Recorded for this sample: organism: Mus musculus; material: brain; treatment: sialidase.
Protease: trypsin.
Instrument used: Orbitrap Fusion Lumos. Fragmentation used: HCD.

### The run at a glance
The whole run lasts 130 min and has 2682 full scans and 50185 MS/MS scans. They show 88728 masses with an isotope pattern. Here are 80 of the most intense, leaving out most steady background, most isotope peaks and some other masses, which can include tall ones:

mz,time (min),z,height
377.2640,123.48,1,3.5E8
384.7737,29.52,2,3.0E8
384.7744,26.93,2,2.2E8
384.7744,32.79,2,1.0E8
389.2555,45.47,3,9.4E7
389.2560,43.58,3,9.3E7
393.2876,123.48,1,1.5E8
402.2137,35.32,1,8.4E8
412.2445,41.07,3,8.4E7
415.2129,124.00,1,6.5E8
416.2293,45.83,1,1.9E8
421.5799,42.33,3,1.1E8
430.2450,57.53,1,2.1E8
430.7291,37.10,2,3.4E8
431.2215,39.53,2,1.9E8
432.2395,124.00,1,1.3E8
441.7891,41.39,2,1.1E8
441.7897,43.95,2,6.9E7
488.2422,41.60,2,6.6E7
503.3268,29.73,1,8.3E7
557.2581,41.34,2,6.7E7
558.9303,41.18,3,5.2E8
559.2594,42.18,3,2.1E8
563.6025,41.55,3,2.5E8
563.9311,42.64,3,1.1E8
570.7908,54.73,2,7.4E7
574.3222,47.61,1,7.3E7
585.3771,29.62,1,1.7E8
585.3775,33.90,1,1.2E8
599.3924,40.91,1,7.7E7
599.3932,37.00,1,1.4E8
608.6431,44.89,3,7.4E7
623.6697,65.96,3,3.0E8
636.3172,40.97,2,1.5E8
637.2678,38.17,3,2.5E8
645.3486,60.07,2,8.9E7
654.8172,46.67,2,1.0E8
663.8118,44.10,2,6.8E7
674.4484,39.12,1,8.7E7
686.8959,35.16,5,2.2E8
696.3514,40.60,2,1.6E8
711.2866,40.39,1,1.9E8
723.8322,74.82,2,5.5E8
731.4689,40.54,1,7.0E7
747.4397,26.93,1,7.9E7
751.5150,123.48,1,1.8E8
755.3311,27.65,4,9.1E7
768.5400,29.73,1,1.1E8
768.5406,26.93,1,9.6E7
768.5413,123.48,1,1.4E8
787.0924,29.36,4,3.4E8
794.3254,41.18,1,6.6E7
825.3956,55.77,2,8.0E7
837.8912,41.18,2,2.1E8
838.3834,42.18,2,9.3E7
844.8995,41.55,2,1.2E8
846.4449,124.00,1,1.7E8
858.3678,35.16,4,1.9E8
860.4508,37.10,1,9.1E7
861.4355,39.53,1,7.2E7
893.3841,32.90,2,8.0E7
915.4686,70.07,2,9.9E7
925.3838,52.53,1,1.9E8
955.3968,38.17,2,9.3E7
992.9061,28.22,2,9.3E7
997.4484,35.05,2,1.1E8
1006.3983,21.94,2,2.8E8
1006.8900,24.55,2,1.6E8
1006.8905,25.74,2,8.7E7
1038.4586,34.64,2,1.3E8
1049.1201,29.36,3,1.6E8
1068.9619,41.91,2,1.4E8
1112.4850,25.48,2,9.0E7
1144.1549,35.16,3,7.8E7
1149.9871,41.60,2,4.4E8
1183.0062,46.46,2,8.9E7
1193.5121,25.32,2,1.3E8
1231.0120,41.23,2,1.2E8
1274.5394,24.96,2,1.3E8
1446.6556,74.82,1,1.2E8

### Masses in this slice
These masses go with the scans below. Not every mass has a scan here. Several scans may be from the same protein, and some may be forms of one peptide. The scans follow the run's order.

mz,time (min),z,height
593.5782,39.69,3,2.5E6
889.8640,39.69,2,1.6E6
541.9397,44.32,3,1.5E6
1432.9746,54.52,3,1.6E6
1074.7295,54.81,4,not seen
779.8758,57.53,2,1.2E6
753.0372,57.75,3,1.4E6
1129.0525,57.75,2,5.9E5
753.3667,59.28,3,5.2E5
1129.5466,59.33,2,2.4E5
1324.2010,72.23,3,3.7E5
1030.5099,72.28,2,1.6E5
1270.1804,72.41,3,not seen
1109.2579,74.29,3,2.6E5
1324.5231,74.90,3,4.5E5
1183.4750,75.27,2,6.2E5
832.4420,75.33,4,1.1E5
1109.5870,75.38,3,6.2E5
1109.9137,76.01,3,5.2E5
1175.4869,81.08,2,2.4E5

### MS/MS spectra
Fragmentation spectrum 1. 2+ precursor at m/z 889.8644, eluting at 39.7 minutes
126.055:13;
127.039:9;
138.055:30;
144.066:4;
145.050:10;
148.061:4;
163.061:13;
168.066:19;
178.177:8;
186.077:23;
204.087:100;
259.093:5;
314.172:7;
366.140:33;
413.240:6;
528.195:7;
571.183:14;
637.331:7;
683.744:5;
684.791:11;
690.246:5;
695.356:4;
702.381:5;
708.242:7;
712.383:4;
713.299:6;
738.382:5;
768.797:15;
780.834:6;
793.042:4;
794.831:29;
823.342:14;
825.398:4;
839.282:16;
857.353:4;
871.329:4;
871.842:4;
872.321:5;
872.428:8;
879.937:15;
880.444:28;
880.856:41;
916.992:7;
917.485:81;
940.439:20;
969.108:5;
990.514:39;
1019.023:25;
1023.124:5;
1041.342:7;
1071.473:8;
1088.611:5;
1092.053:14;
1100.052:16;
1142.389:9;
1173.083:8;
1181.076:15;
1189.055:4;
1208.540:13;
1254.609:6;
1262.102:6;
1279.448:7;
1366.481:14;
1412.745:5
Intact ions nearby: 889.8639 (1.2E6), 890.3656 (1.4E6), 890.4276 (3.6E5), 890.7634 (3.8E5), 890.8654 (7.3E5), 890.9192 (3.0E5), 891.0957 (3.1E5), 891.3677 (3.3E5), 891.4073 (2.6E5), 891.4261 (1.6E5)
Suggested sequence: LEAVSHTSDMHC[Carbamidomethyl]GYGD
Certainty: 99%
Peak annotations:
b3+: 314.17
b4+: 413.24
y5+: 571.18
b6+: 637.33
y12++: 683.74
b12++: 684.79
y6+: 708.24
b13++: 713.30
b7+: 738.38
y14++: 768.80
b14++: 794.83
b15++: 823.34
y7+: 839.28
p-H2O++: 880.86
b9+: 940.44
y9+: 1041.34
b10+: 1071.47
y10+: 1142.39
b11+: 1208.54
y11+: 1279.45
y12+: 1366.48

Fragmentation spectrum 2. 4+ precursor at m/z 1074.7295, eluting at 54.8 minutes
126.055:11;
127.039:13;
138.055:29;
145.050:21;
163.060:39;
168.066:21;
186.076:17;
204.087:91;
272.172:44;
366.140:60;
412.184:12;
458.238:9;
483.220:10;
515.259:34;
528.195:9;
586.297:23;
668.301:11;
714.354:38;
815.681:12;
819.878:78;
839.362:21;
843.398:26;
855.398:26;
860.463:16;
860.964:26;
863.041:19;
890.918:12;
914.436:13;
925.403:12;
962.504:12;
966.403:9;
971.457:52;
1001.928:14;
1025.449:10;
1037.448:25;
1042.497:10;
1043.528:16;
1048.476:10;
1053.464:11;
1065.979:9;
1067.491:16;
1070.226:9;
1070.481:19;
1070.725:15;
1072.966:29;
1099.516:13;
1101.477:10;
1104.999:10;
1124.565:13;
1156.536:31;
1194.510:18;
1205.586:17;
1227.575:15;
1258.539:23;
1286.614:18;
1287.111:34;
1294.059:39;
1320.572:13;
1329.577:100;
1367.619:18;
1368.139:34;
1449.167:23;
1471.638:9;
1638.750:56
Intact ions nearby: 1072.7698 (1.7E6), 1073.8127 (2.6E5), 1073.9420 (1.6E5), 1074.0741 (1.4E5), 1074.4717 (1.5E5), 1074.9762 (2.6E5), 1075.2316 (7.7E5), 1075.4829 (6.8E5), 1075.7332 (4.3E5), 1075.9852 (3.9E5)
Suggested sequence: SPTSTNSSVHTGSDVEQDPEKKAPSSHFSASEESMDFLDK
Certainty: 60%
Runners-up: none of these - 40%
Peak annotations:
b9-H2O+: 843.40
y7+: 855.40
y19-NH3++: 1048.48
p-H2O++++: 1070.23
p-NH3++++: 1070.48
p-NH3++++ iso1: 1070.73
b11+: 1099.52
b12+: 1156.54

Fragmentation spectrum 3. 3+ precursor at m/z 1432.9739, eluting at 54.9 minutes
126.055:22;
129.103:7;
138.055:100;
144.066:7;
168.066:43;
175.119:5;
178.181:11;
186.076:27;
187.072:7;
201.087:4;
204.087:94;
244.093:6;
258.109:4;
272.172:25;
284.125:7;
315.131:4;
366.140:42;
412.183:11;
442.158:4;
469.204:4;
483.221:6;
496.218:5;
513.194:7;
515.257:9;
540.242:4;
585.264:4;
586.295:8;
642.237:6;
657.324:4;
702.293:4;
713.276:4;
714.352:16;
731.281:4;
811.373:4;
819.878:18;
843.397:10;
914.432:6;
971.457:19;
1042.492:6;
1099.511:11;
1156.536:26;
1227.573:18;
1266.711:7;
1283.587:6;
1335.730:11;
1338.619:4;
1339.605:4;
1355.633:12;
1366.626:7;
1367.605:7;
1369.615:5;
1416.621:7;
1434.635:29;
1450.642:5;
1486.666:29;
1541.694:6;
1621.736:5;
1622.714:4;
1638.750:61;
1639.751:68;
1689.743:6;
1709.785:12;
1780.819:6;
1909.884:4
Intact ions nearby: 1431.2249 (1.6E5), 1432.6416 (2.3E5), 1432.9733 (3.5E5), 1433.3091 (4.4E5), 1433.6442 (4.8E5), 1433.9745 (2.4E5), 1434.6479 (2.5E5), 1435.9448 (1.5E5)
Suggested sequence: DAGAQQSPQGSSDGHGEAPSTSSTAGSSSVPDLPGYYFDPEKK
Certainty: 55%
Runners-up: none of these - 45%
Peak annotations:
y1-H2O+: 129.10
b2+: 187.07
b3+: 244.09
b4+: 315.13

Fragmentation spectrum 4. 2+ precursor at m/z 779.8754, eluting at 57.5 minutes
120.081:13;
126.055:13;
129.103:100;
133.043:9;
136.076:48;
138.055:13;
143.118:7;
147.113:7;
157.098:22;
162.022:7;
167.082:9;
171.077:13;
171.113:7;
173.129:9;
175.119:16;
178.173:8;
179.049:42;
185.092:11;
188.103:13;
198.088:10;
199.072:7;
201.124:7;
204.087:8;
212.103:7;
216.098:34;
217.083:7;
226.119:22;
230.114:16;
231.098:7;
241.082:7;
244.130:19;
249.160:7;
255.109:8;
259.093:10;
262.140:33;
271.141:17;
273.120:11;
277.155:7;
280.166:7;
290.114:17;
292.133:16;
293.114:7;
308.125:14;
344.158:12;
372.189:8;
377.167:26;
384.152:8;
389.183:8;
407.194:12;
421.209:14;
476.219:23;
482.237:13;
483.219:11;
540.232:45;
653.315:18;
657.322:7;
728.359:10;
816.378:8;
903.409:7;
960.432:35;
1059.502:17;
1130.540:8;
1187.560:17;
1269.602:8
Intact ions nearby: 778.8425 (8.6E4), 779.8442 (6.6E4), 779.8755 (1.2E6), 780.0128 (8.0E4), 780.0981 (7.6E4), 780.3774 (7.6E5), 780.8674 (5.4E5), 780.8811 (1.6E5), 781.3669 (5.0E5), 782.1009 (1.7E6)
Suggested sequence: GVNTGAVGSYIYDKD
Certainty: 99%
Peak annotations:
a2+: 129.10
Imm-Y: 136.08
internal AV-CO: 143.12
b2+: 157.10
internal AV: 171.11
internal NT-CO: 188.10
internal NT-H2O: 198.09
internal TGA-H2O: 212.10
internal NT: 216.10
internal TGA: 230.11
y2-H2O+: 244.13
internal YI-CO: 249.16
internal NTG-H2O: 255.11
y2+: 262.14
b3+: 271.14
internal NTG: 273.12
internal YI: 277.16
internal GSY-H2O: 290.11
internal GSY: 308.13
internal NTGA: 344.16
b4+: 372.19
y3+: 377.17
internal YDK: 407.19
internal GSYI: 421.21
b6-H2O+: 482.24
b6-NH3+: 483.22
y4+: 540.23
y5+: 653.32
y6+: 816.38
y7+: 903.41
y8+: 960.43
y9+: 1059.50
y10+: 1130.54
y11+: 1187.56

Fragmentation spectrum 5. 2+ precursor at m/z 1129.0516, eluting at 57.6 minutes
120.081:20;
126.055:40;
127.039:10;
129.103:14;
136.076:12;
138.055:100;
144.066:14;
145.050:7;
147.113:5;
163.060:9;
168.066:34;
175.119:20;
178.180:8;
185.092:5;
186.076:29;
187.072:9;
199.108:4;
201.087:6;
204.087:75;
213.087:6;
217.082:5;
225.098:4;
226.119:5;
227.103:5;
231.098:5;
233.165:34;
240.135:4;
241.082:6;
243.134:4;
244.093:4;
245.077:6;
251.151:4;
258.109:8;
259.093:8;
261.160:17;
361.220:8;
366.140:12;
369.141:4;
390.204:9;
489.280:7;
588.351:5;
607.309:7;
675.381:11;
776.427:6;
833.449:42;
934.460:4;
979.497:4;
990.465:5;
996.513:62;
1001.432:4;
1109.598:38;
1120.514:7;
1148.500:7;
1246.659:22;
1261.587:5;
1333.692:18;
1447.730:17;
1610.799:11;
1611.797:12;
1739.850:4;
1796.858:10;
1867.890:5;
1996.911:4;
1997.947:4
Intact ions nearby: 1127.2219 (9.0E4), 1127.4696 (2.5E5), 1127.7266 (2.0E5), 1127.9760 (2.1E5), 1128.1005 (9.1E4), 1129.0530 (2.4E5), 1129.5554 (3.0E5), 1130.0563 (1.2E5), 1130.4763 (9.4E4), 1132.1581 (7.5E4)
Suggested sequence: FIEAGQ[Deamidated]YNSHLYGTSVQSVR
Certainty: 95%
Peak annotations:
Imm-F: 120.08
Imm-Y: 136.08
y1+: 175.12
internal GQ[Deamidated]: 187.07
internal EA: 201.09
internal SH: 225.10
a2+: 233.17
internal IE: 243.13
internal HL: 251.15
internal EAG: 258.11
b2+: 261.16
y3+: 361.22
b3+: 390.20
y4+: 489.28
y5+: 588.35
y6+: 675.38
y7+: 776.43
y8+: 833.45
y17++: 934.46
y18-NH3++: 990.47
y9+: 996.51
y10+: 1109.60
a10+: 1120.51
b10+: 1148.50
y11+: 1246.66
b11+: 1261.59
y12+: 1333.69
y13+: 1447.73
y14+: 1610.80
y14+ iso1: 1611.80
y15+: 1739.85
y16+: 1796.86
y17+: 1867.89

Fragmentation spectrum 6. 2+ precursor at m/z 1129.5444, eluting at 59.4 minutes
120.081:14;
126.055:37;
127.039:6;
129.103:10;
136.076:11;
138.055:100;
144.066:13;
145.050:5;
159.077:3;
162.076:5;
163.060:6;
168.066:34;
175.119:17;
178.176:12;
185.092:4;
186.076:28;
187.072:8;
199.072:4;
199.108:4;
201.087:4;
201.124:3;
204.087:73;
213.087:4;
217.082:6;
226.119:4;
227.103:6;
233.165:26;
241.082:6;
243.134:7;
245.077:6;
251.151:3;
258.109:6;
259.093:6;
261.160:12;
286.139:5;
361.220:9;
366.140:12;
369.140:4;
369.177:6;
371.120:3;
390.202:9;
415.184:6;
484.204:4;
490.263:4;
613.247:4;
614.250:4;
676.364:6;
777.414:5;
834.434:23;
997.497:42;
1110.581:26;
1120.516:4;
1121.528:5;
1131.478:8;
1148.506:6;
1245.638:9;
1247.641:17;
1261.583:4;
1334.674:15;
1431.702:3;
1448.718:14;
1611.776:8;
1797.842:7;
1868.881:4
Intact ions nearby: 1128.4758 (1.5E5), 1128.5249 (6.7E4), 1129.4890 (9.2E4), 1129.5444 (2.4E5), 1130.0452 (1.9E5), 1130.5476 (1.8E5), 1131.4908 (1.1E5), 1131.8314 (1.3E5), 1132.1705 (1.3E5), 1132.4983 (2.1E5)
Against scan 5, this peptide measures about 0.99 Da heavier. The peaks in common include scan 5's b2+, b3+, b10+, b11+, y1+ and y3+. Moved by the same mass: that scan's y4+ to 490.26, y6+ to 676.36, y7+ to 777.41, y8+ to 834.43, y9+ to 997.50.
Suggested sequence: FIEAGQ[Deamidated]YNSHLYGTSVQ[Deamidated]SVR
Certainty: 98%
Peak annotations:
Imm-F: 120.08
Imm-Y: 136.08
y1+: 175.12
a2+: 233.17
internal EAG: 258.11
b2+: 261.16
y3+: 361.22
b3+: 390.20
y4+: 490.26
y6+: 676.36
y7+: 777.41
y8+: 834.43
y9+: 997.50
y10+: 1110.58
b10-NH3+: 1131.48
b10+: 1148.51
y11+: 1247.64
b11+: 1261.58
y12+: 1334.67
y13-NH3+: 1431.70
y13+: 1448.72
y14+: 1611.78
y16+: 1797.84
y17+: 1868.88

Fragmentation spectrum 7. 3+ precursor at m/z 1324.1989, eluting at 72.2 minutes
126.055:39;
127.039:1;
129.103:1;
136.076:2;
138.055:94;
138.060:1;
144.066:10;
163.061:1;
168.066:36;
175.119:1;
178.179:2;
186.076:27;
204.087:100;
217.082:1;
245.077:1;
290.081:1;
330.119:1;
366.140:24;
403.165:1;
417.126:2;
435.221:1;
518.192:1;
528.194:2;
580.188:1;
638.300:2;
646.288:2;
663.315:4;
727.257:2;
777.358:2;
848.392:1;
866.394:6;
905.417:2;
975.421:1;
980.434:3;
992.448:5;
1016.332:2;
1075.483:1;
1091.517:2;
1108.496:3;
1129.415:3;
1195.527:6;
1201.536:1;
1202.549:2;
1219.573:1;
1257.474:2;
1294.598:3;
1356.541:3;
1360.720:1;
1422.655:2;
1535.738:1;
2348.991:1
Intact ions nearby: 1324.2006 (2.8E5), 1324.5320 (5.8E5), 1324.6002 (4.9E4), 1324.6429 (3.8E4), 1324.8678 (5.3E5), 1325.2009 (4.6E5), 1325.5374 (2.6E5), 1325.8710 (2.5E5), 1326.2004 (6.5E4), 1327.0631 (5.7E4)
Suggested sequence: none found

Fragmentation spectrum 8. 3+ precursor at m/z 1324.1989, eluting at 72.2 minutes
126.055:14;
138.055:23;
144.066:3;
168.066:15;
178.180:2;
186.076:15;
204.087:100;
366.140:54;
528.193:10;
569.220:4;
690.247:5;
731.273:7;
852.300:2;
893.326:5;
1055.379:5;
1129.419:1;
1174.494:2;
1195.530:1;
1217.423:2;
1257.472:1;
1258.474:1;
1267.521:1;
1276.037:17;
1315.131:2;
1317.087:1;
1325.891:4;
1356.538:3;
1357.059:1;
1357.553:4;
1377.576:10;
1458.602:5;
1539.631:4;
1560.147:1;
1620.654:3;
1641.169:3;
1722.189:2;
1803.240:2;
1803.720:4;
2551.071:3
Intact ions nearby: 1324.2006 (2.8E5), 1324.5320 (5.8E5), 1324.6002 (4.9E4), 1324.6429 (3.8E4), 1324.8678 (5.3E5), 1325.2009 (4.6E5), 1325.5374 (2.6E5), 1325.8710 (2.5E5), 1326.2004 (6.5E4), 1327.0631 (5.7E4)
Suggested sequence: no confident match

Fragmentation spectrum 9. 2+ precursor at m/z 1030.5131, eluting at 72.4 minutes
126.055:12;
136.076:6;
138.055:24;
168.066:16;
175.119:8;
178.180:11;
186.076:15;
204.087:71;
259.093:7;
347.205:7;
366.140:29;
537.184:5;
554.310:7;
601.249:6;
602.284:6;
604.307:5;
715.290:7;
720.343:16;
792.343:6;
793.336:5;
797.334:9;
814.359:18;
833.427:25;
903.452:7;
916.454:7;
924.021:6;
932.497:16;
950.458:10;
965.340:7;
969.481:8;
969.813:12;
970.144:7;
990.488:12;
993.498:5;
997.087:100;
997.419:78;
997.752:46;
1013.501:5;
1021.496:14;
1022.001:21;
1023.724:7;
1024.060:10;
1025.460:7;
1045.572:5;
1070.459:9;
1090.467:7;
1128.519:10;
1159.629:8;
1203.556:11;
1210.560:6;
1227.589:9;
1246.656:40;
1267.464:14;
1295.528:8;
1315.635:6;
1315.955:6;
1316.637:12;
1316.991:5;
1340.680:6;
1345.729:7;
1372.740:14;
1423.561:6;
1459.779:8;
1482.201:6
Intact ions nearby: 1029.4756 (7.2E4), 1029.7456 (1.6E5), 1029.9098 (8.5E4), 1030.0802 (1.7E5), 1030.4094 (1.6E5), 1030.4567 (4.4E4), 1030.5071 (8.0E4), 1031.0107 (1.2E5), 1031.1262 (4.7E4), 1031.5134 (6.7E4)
Suggested sequence: VENQ[Deamidated]ENVSNLVIDDTELK
Certainty: 55%
Runners-up: VEN[Deamidated]QENVSNLVIDDTELK - 40%
Positional isomers that this scan does not fully resolve.
Peak annotations (top candidate):
b5+: 601.25
b6+: 715.29
y6+: 720.34
b7-NH3+: 797.33
b7+: 814.36
y7+: 833.43
y16++: 916.45
y8+: 932.50
b9-H2O+: 997.42
p-H2O++: 1021.50
p-NH3++: 1022.00
y9+: 1045.57
b10+: 1128.52
y10+: 1159.63
b11-NH3+: 1210.56
b11+: 1227.59
y11+: 1246.66
b12+: 1340.68
y12+: 1345.73
y13+: 1459.78

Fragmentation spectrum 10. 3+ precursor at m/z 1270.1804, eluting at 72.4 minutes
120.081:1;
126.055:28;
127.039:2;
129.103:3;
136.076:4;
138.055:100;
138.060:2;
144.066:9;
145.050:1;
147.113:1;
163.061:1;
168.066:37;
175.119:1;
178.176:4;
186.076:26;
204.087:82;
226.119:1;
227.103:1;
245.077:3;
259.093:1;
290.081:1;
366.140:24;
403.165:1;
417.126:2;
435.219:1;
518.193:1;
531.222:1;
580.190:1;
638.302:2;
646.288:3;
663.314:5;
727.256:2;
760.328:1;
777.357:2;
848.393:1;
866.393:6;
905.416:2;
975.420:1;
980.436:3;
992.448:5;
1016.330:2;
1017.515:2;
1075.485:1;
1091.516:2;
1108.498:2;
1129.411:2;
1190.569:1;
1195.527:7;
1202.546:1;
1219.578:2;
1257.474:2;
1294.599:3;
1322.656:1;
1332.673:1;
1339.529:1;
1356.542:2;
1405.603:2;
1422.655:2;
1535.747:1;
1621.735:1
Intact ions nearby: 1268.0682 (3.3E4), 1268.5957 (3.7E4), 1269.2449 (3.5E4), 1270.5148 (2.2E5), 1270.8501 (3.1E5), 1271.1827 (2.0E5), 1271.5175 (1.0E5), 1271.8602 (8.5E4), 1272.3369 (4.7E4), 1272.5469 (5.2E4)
Suggested sequence: not identified

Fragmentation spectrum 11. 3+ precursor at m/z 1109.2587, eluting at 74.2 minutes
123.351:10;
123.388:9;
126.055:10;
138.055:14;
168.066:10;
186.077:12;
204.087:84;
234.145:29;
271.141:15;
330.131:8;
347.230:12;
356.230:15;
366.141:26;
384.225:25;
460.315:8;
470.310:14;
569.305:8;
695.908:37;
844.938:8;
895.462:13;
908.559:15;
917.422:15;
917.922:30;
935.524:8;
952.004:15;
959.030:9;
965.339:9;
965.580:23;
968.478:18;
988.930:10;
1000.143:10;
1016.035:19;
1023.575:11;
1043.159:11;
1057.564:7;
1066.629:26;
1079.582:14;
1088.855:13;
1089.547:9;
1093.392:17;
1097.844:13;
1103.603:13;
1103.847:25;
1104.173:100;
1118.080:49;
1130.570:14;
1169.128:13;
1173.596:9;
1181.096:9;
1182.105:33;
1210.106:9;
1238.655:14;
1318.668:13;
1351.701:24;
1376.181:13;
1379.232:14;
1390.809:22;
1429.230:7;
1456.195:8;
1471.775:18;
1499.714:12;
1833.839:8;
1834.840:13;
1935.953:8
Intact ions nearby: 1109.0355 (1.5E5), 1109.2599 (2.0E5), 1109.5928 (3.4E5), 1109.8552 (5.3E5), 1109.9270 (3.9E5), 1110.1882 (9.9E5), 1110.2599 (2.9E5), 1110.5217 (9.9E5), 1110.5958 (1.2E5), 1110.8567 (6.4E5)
Suggested sequence: GVNIGGAGSYIYEKPQTEAPQVTGPIEVPVVR
Certainty: 90%
Peak annotations:
b3+: 271.14
y3-NH3+: 356.23
b4+: 384.23
y4+: 470.31
b7+: 569.31
y13++: 695.91
y8+: 908.56
y18++: 959.03
y9+: 965.58
b19++: 968.48
y10+: 1066.63
b22++: 1130.57
y21++: 1169.13
b23++: 1181.10
y25++: 1379.23
y13+: 1390.81
y28++: 1471.78
b19+: 1935.95
Looks chimeric with: EAESC[Carbamidomethyl]DC[Carbamidomethyl]LQGFQLTHSLGGGTGSGM[Oxidation]GTLLISK (3+), giving y2+ 234.15, b3+ 330.13, y3+ 347.23, y4+ 460.32, y9+ 935.52, b8+ 965.34, y11+ 1079.58, b9+ 1093.39, y15+ 1351.70

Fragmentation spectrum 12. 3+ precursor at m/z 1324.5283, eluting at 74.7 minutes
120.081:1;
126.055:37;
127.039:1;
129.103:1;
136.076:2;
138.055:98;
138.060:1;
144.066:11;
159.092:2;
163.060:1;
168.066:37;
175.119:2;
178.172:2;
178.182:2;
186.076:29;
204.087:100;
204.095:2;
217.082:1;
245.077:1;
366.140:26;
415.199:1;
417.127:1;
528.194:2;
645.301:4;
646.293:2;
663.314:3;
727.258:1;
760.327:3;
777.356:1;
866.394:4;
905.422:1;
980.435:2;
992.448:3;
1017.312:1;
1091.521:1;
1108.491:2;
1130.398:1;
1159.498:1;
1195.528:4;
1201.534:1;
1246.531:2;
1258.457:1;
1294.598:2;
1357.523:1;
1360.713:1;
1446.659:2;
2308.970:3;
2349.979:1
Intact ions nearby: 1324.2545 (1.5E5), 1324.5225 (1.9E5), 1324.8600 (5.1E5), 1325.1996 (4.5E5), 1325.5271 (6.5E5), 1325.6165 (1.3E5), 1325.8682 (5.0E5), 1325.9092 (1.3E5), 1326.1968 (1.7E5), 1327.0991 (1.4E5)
Suggested sequence: VSGANPMSSN[Glycan:HexNAc7Hex9]K
Certainty: 90%
Peak annotations:
y1-H2O+: 129.10
oxonium HexNAc fragment: 138.06
oxonium HexNAc fragment: 144.07
oxonium HexNAc-2H2O: 168.07
oxonium HexNAc-H2O: 186.08
oxonium HexNAc: 204.09
oxonium HexHexNAc: 366.14
oxonium Hex2HexNAc: 528.19
y6-H2O+: 645.30
y6-NH3+: 646.29
y6+: 663.31
y7-NH3+: 760.33
y7+: 777.36
y9+: 905.42
y10+: 992.45
Y0+: 1091.52
Y1+: 1294.60

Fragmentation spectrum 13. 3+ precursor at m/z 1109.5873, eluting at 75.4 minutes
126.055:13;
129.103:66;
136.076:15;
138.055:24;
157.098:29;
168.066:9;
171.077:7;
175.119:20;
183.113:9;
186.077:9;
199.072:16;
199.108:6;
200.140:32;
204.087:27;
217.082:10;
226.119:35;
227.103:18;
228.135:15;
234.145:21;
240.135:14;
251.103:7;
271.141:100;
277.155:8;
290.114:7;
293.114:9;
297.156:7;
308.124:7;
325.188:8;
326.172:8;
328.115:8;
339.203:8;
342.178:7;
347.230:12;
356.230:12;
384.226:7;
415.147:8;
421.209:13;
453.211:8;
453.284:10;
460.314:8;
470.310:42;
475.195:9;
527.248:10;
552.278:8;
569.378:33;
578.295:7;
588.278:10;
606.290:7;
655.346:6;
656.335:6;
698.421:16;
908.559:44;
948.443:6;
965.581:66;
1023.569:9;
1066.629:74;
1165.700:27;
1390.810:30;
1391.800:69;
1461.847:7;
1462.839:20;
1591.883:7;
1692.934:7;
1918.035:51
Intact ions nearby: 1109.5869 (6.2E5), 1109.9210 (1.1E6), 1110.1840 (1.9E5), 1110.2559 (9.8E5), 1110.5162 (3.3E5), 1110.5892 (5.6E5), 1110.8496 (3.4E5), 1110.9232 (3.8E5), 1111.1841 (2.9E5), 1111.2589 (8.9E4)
Relative to scan 11, this peptide measures about 0.99 Da heavier. Shared peaks include that scan's b3+, b4+, y4+, y8+, y9+ and y10+. Shifted by that mass: scan 11's y13+ to 1391.80.
Suggested sequence: GVNIGGAGSYIYEKPQTEAPQ[Deamidated]VTGPIEVPVVR
Certainty: 90%
Peak annotations:
a2+: 129.10
Imm-Y: 136.08
b2+: 157.10
y1+: 175.12
internal PQ[Deamidated]-CO: 199.11
internal NI-CO: 200.14
internal PQ: 226.12
internal PQ[Deamidated]: 227.10
internal NI: 228.14
internal SY: 251.10
b3+: 271.14
internal YI: 277.16
internal GSY-H2O: 290.11
internal YE: 293.11
internal GSY: 308.12
internal PQ[Deamidated]V: 326.17
internal NIGG: 342.18
y3-NH3+: 356.23
b4+: 384.23
internal YEK: 421.21
y4-NH3+: 453.28
y4+: 470.31
internal SYIY: 527.25
b7-NH3+: 552.28
y5+: 569.38
y6+: 698.42
y8+: 908.56
y9+: 965.58
y19++: 1023.57
y10+: 1066.63
y11+: 1165.70
y13+: 1391.80
y14+: 1462.84
y15+: 1591.88
y16+: 1692.93
y18+: 1918.04

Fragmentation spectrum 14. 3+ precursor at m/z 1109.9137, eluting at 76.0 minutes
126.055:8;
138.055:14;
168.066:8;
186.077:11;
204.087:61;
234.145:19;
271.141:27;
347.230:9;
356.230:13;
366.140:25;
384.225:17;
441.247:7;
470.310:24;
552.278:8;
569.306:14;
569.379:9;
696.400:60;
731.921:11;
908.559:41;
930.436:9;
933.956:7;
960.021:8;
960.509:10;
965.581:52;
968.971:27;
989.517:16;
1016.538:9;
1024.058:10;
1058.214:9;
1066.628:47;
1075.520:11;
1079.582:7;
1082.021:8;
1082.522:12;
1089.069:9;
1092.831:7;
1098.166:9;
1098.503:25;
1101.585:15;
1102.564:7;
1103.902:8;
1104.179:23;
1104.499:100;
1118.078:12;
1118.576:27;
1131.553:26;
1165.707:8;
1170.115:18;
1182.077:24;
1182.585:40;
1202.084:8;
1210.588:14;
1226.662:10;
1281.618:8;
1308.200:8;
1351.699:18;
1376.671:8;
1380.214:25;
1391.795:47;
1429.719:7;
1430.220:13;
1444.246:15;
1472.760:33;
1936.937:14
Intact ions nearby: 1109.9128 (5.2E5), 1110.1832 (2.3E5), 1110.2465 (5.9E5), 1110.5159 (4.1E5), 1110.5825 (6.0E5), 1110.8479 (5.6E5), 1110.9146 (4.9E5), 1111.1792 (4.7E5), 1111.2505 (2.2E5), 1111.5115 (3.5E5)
Compared with scan 13, the neutral mass is about 0.98 Da heavier. The peaks in common include scan 13's b4+, y4+, y5+, y8+, y9+, y10+, y11+ and y13+. Moved by the same mass, divided by the ion's charge: that scan's y19++ to 1024.06.
Suggested sequence: GVNIGGAGSYIYEKPQ[Deamidated]TEAPQ[Deamidated]VTGPIEVPVVR
Certainty: 95%
Peak annotations:
b3+: 271.14
y3-NH3+: 356.23
b4+: 384.23
b5+: 441.25
y4+: 470.31
b7-NH3+: 552.28
b7+: 569.31
y5+: 569.38
y13++: 696.40
y14++: 731.92
y8+: 908.56
y18++: 960.02
y9+: 965.58
b19++: 968.97
b11+: 989.52
y19++: 1024.06
y10+: 1066.63
y20-H2O++: 1079.58
b21++: 1082.02
b21++ iso1: 1082.52
p-H2O+++: 1103.90
b22++: 1131.55
y11+: 1165.71
y21++: 1170.12
b23++: 1182.08
b23++ iso1: 1182.59
b24-NH3++: 1202.08
b24++: 1210.59
y22++: 1226.66
b13+: 1281.62
y24++: 1351.70
y25++: 1380.21
y13+: 1391.80
b28++: 1429.72
b28++ iso1: 1430.22
y27++: 1444.25
y28++: 1472.76
b19+: 1936.94

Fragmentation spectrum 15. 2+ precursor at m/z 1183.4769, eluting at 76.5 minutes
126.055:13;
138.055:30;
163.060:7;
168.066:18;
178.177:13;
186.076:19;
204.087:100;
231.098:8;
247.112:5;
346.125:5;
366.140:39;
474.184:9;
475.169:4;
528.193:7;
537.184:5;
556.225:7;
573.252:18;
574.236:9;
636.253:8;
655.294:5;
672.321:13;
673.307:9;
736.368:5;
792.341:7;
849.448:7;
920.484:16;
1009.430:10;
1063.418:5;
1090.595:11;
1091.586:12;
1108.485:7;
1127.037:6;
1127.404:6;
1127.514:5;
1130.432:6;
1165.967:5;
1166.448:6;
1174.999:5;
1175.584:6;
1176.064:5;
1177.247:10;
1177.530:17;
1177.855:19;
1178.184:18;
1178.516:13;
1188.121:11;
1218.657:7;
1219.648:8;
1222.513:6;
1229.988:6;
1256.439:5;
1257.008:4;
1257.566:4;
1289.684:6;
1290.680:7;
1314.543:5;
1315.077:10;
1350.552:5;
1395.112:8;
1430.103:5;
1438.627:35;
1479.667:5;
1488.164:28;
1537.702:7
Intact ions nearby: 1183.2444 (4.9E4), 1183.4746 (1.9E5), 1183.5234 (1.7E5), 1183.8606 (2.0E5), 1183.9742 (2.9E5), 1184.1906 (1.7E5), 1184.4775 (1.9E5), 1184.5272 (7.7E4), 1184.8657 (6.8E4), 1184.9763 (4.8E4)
Suggested sequence: DEGDYFC[Carbamidomethyl]ELQ[Deamidated]VSGANPM[Oxidation]SSN[Deamidated]K
Certainty: 30%
Runners-up: DEGDYFC[Carbamidomethyl]ELQ[Deamidated]VSGAN[Deamidated]PM[Oxidation]SSNK - 30%; none of these - 40%
Positional isomers that this scan does not fully resolve.
Peak annotations (top candidate):
y10+: 1009.43
y11+: 1108.49
y14+: 1479.67

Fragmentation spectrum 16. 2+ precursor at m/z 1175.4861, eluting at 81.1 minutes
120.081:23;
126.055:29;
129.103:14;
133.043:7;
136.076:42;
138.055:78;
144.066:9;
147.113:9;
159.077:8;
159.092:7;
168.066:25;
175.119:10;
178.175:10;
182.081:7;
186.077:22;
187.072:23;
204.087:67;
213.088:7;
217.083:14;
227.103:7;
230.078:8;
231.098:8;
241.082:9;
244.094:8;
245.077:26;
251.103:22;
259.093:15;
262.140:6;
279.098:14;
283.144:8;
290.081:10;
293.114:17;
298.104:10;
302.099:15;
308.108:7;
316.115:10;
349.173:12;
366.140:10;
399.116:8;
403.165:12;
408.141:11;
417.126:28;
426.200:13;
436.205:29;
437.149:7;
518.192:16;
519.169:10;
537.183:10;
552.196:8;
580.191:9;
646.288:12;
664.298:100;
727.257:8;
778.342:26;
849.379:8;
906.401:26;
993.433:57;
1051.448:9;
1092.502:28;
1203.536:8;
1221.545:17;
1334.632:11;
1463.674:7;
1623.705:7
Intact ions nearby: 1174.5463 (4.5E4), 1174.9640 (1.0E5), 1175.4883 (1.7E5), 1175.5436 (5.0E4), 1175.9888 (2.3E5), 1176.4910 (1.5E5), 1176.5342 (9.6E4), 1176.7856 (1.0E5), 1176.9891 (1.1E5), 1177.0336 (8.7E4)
Suggested sequence: DEGDYFC[Carbamidomethyl]ELQ[Deamidated]VSGANPMSSN[Deamidated]K
Certainty: 99%
Peak annotations:
Imm-F: 120.08
y1-H2O+: 129.10
Imm-C(cam): 133.04
Imm-Y: 136.08
y1+: 147.11
internal EG-CO: 159.08
internal EG: 187.07
a2+: 217.08
b2+: 245.08
internal DY-CO: 251.10
y2+: 262.14
internal DY: 279.10
internal C[Carbamidomethyl]E: 290.08
b3+: 302.10
internal FC[Carbamidomethyl]: 308.11
y3+: 349.17
b4-H2O+: 399.12
internal C[Carbamidomethyl]EL: 403.17
b4+: 417.13
y4+: 436.21
internal FC[Carbamidomethyl]E: 437.15
internal PMSSN[Deamidated]: 518.19
a5+: 552.20
b5+: 580.19
y6-H2O+: 646.29
y6+: 664.30
b6+: 727.26
y7+: 778.34
y8+: 849.38
y9+: 906.40
y10+: 993.43
y11+: 1092.50
y12-H2O+: 1203.54
y12+: 1221.55
y13+: 1334.63
y14+: 1463.67
y15+: 1623.71

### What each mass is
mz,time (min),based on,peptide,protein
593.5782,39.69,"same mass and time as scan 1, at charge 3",LEAVSHTSDMHC[Carbamidomethyl]GYGD,Cap1
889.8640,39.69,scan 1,LEAVSHTSDMHC[Carbamidomethyl]GYGD,Cap1
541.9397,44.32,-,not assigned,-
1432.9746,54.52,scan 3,DAGAQQSPQGSSDGHGEAPSTSSTAGSSSVPDLPGYYFDPEKK (uncertain),-
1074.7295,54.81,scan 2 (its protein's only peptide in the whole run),SPTSTNSSVHTGSDVEQDPEKKAPSSHFSASEESMDFLDK (uncertain),"Zmynd8, if the peptide is right (rests on one peptide)"
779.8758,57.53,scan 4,GVNTGAVGSYIYDKD,Crip2
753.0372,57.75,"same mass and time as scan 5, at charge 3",FIEAGQ[Deamidated]YNSHLYGTSVQSVR,Dlg4
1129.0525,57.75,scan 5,FIEAGQ[Deamidated]YNSHLYGTSVQSVR,Dlg4
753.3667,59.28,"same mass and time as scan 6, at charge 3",FIEAGQ[Deamidated]YNSHLYGTSVQ[Deamidated]SVR,Dlg4
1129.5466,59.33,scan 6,FIEAGQ[Deamidated]YNSHLYGTSVQ[Deamidated]SVR,Dlg4
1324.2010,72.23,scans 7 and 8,not assigned,-
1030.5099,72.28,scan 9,VENQ[Deamidated]ENVSNLVIDDTELK (site uncertain),Cap1
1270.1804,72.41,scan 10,not assigned,-
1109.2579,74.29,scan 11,GVNIGGAGSYIYEKPQTEAPQVTGPIEVPVVR,Crip2
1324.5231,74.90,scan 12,VSGANPMSSN[Glycan:HexNAc7Hex9]K,Thy1
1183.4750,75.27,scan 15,DEGDYFC[Carbamidomethyl]ELQ[Deamidated]VSGANPM[Oxidation]SSN[Deamidated]K (only a guess),"Thy1, if the peptide is right"
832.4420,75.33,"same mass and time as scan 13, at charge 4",GVNIGGAGSYIYEKPQTEAPQ[Deamidated]VTGPIEVPVVR,Crip2
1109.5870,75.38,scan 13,GVNIGGAGSYIYEKPQTEAPQ[Deamidated]VTGPIEVPVVR,Crip2
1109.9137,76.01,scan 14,GVNIGGAGSYIYEKPQ[Deamidated]TEAPQ[Deamidated]VTGPIEVPVVR,Crip2
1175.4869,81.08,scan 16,DEGDYFC[Carbamidomethyl]ELQ[Deamidated]VSGANPMSSN[Deamidated]K,Thy1

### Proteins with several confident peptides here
- Scans 1 and 9: 2 peptides of Adenylyl cyclase-associated protein 1 (Cap1, P40124). These scans cover residues 18-33 and 330-347 of its 474 residues.
- Scans 4, 11, 13 and 14: 2 peptides of Cysteine-rich protein 2 (Crip2, Q9DCT8). These scans cover residues 66-97 and 187-201 of its 208 residues.
- Scans 12 and 16: 2 peptides of Thy-1 membrane glycoprotein (Thy1, P01831). These scans cover residues 99-119 of its 162 residues. Scan 15 may belong here too.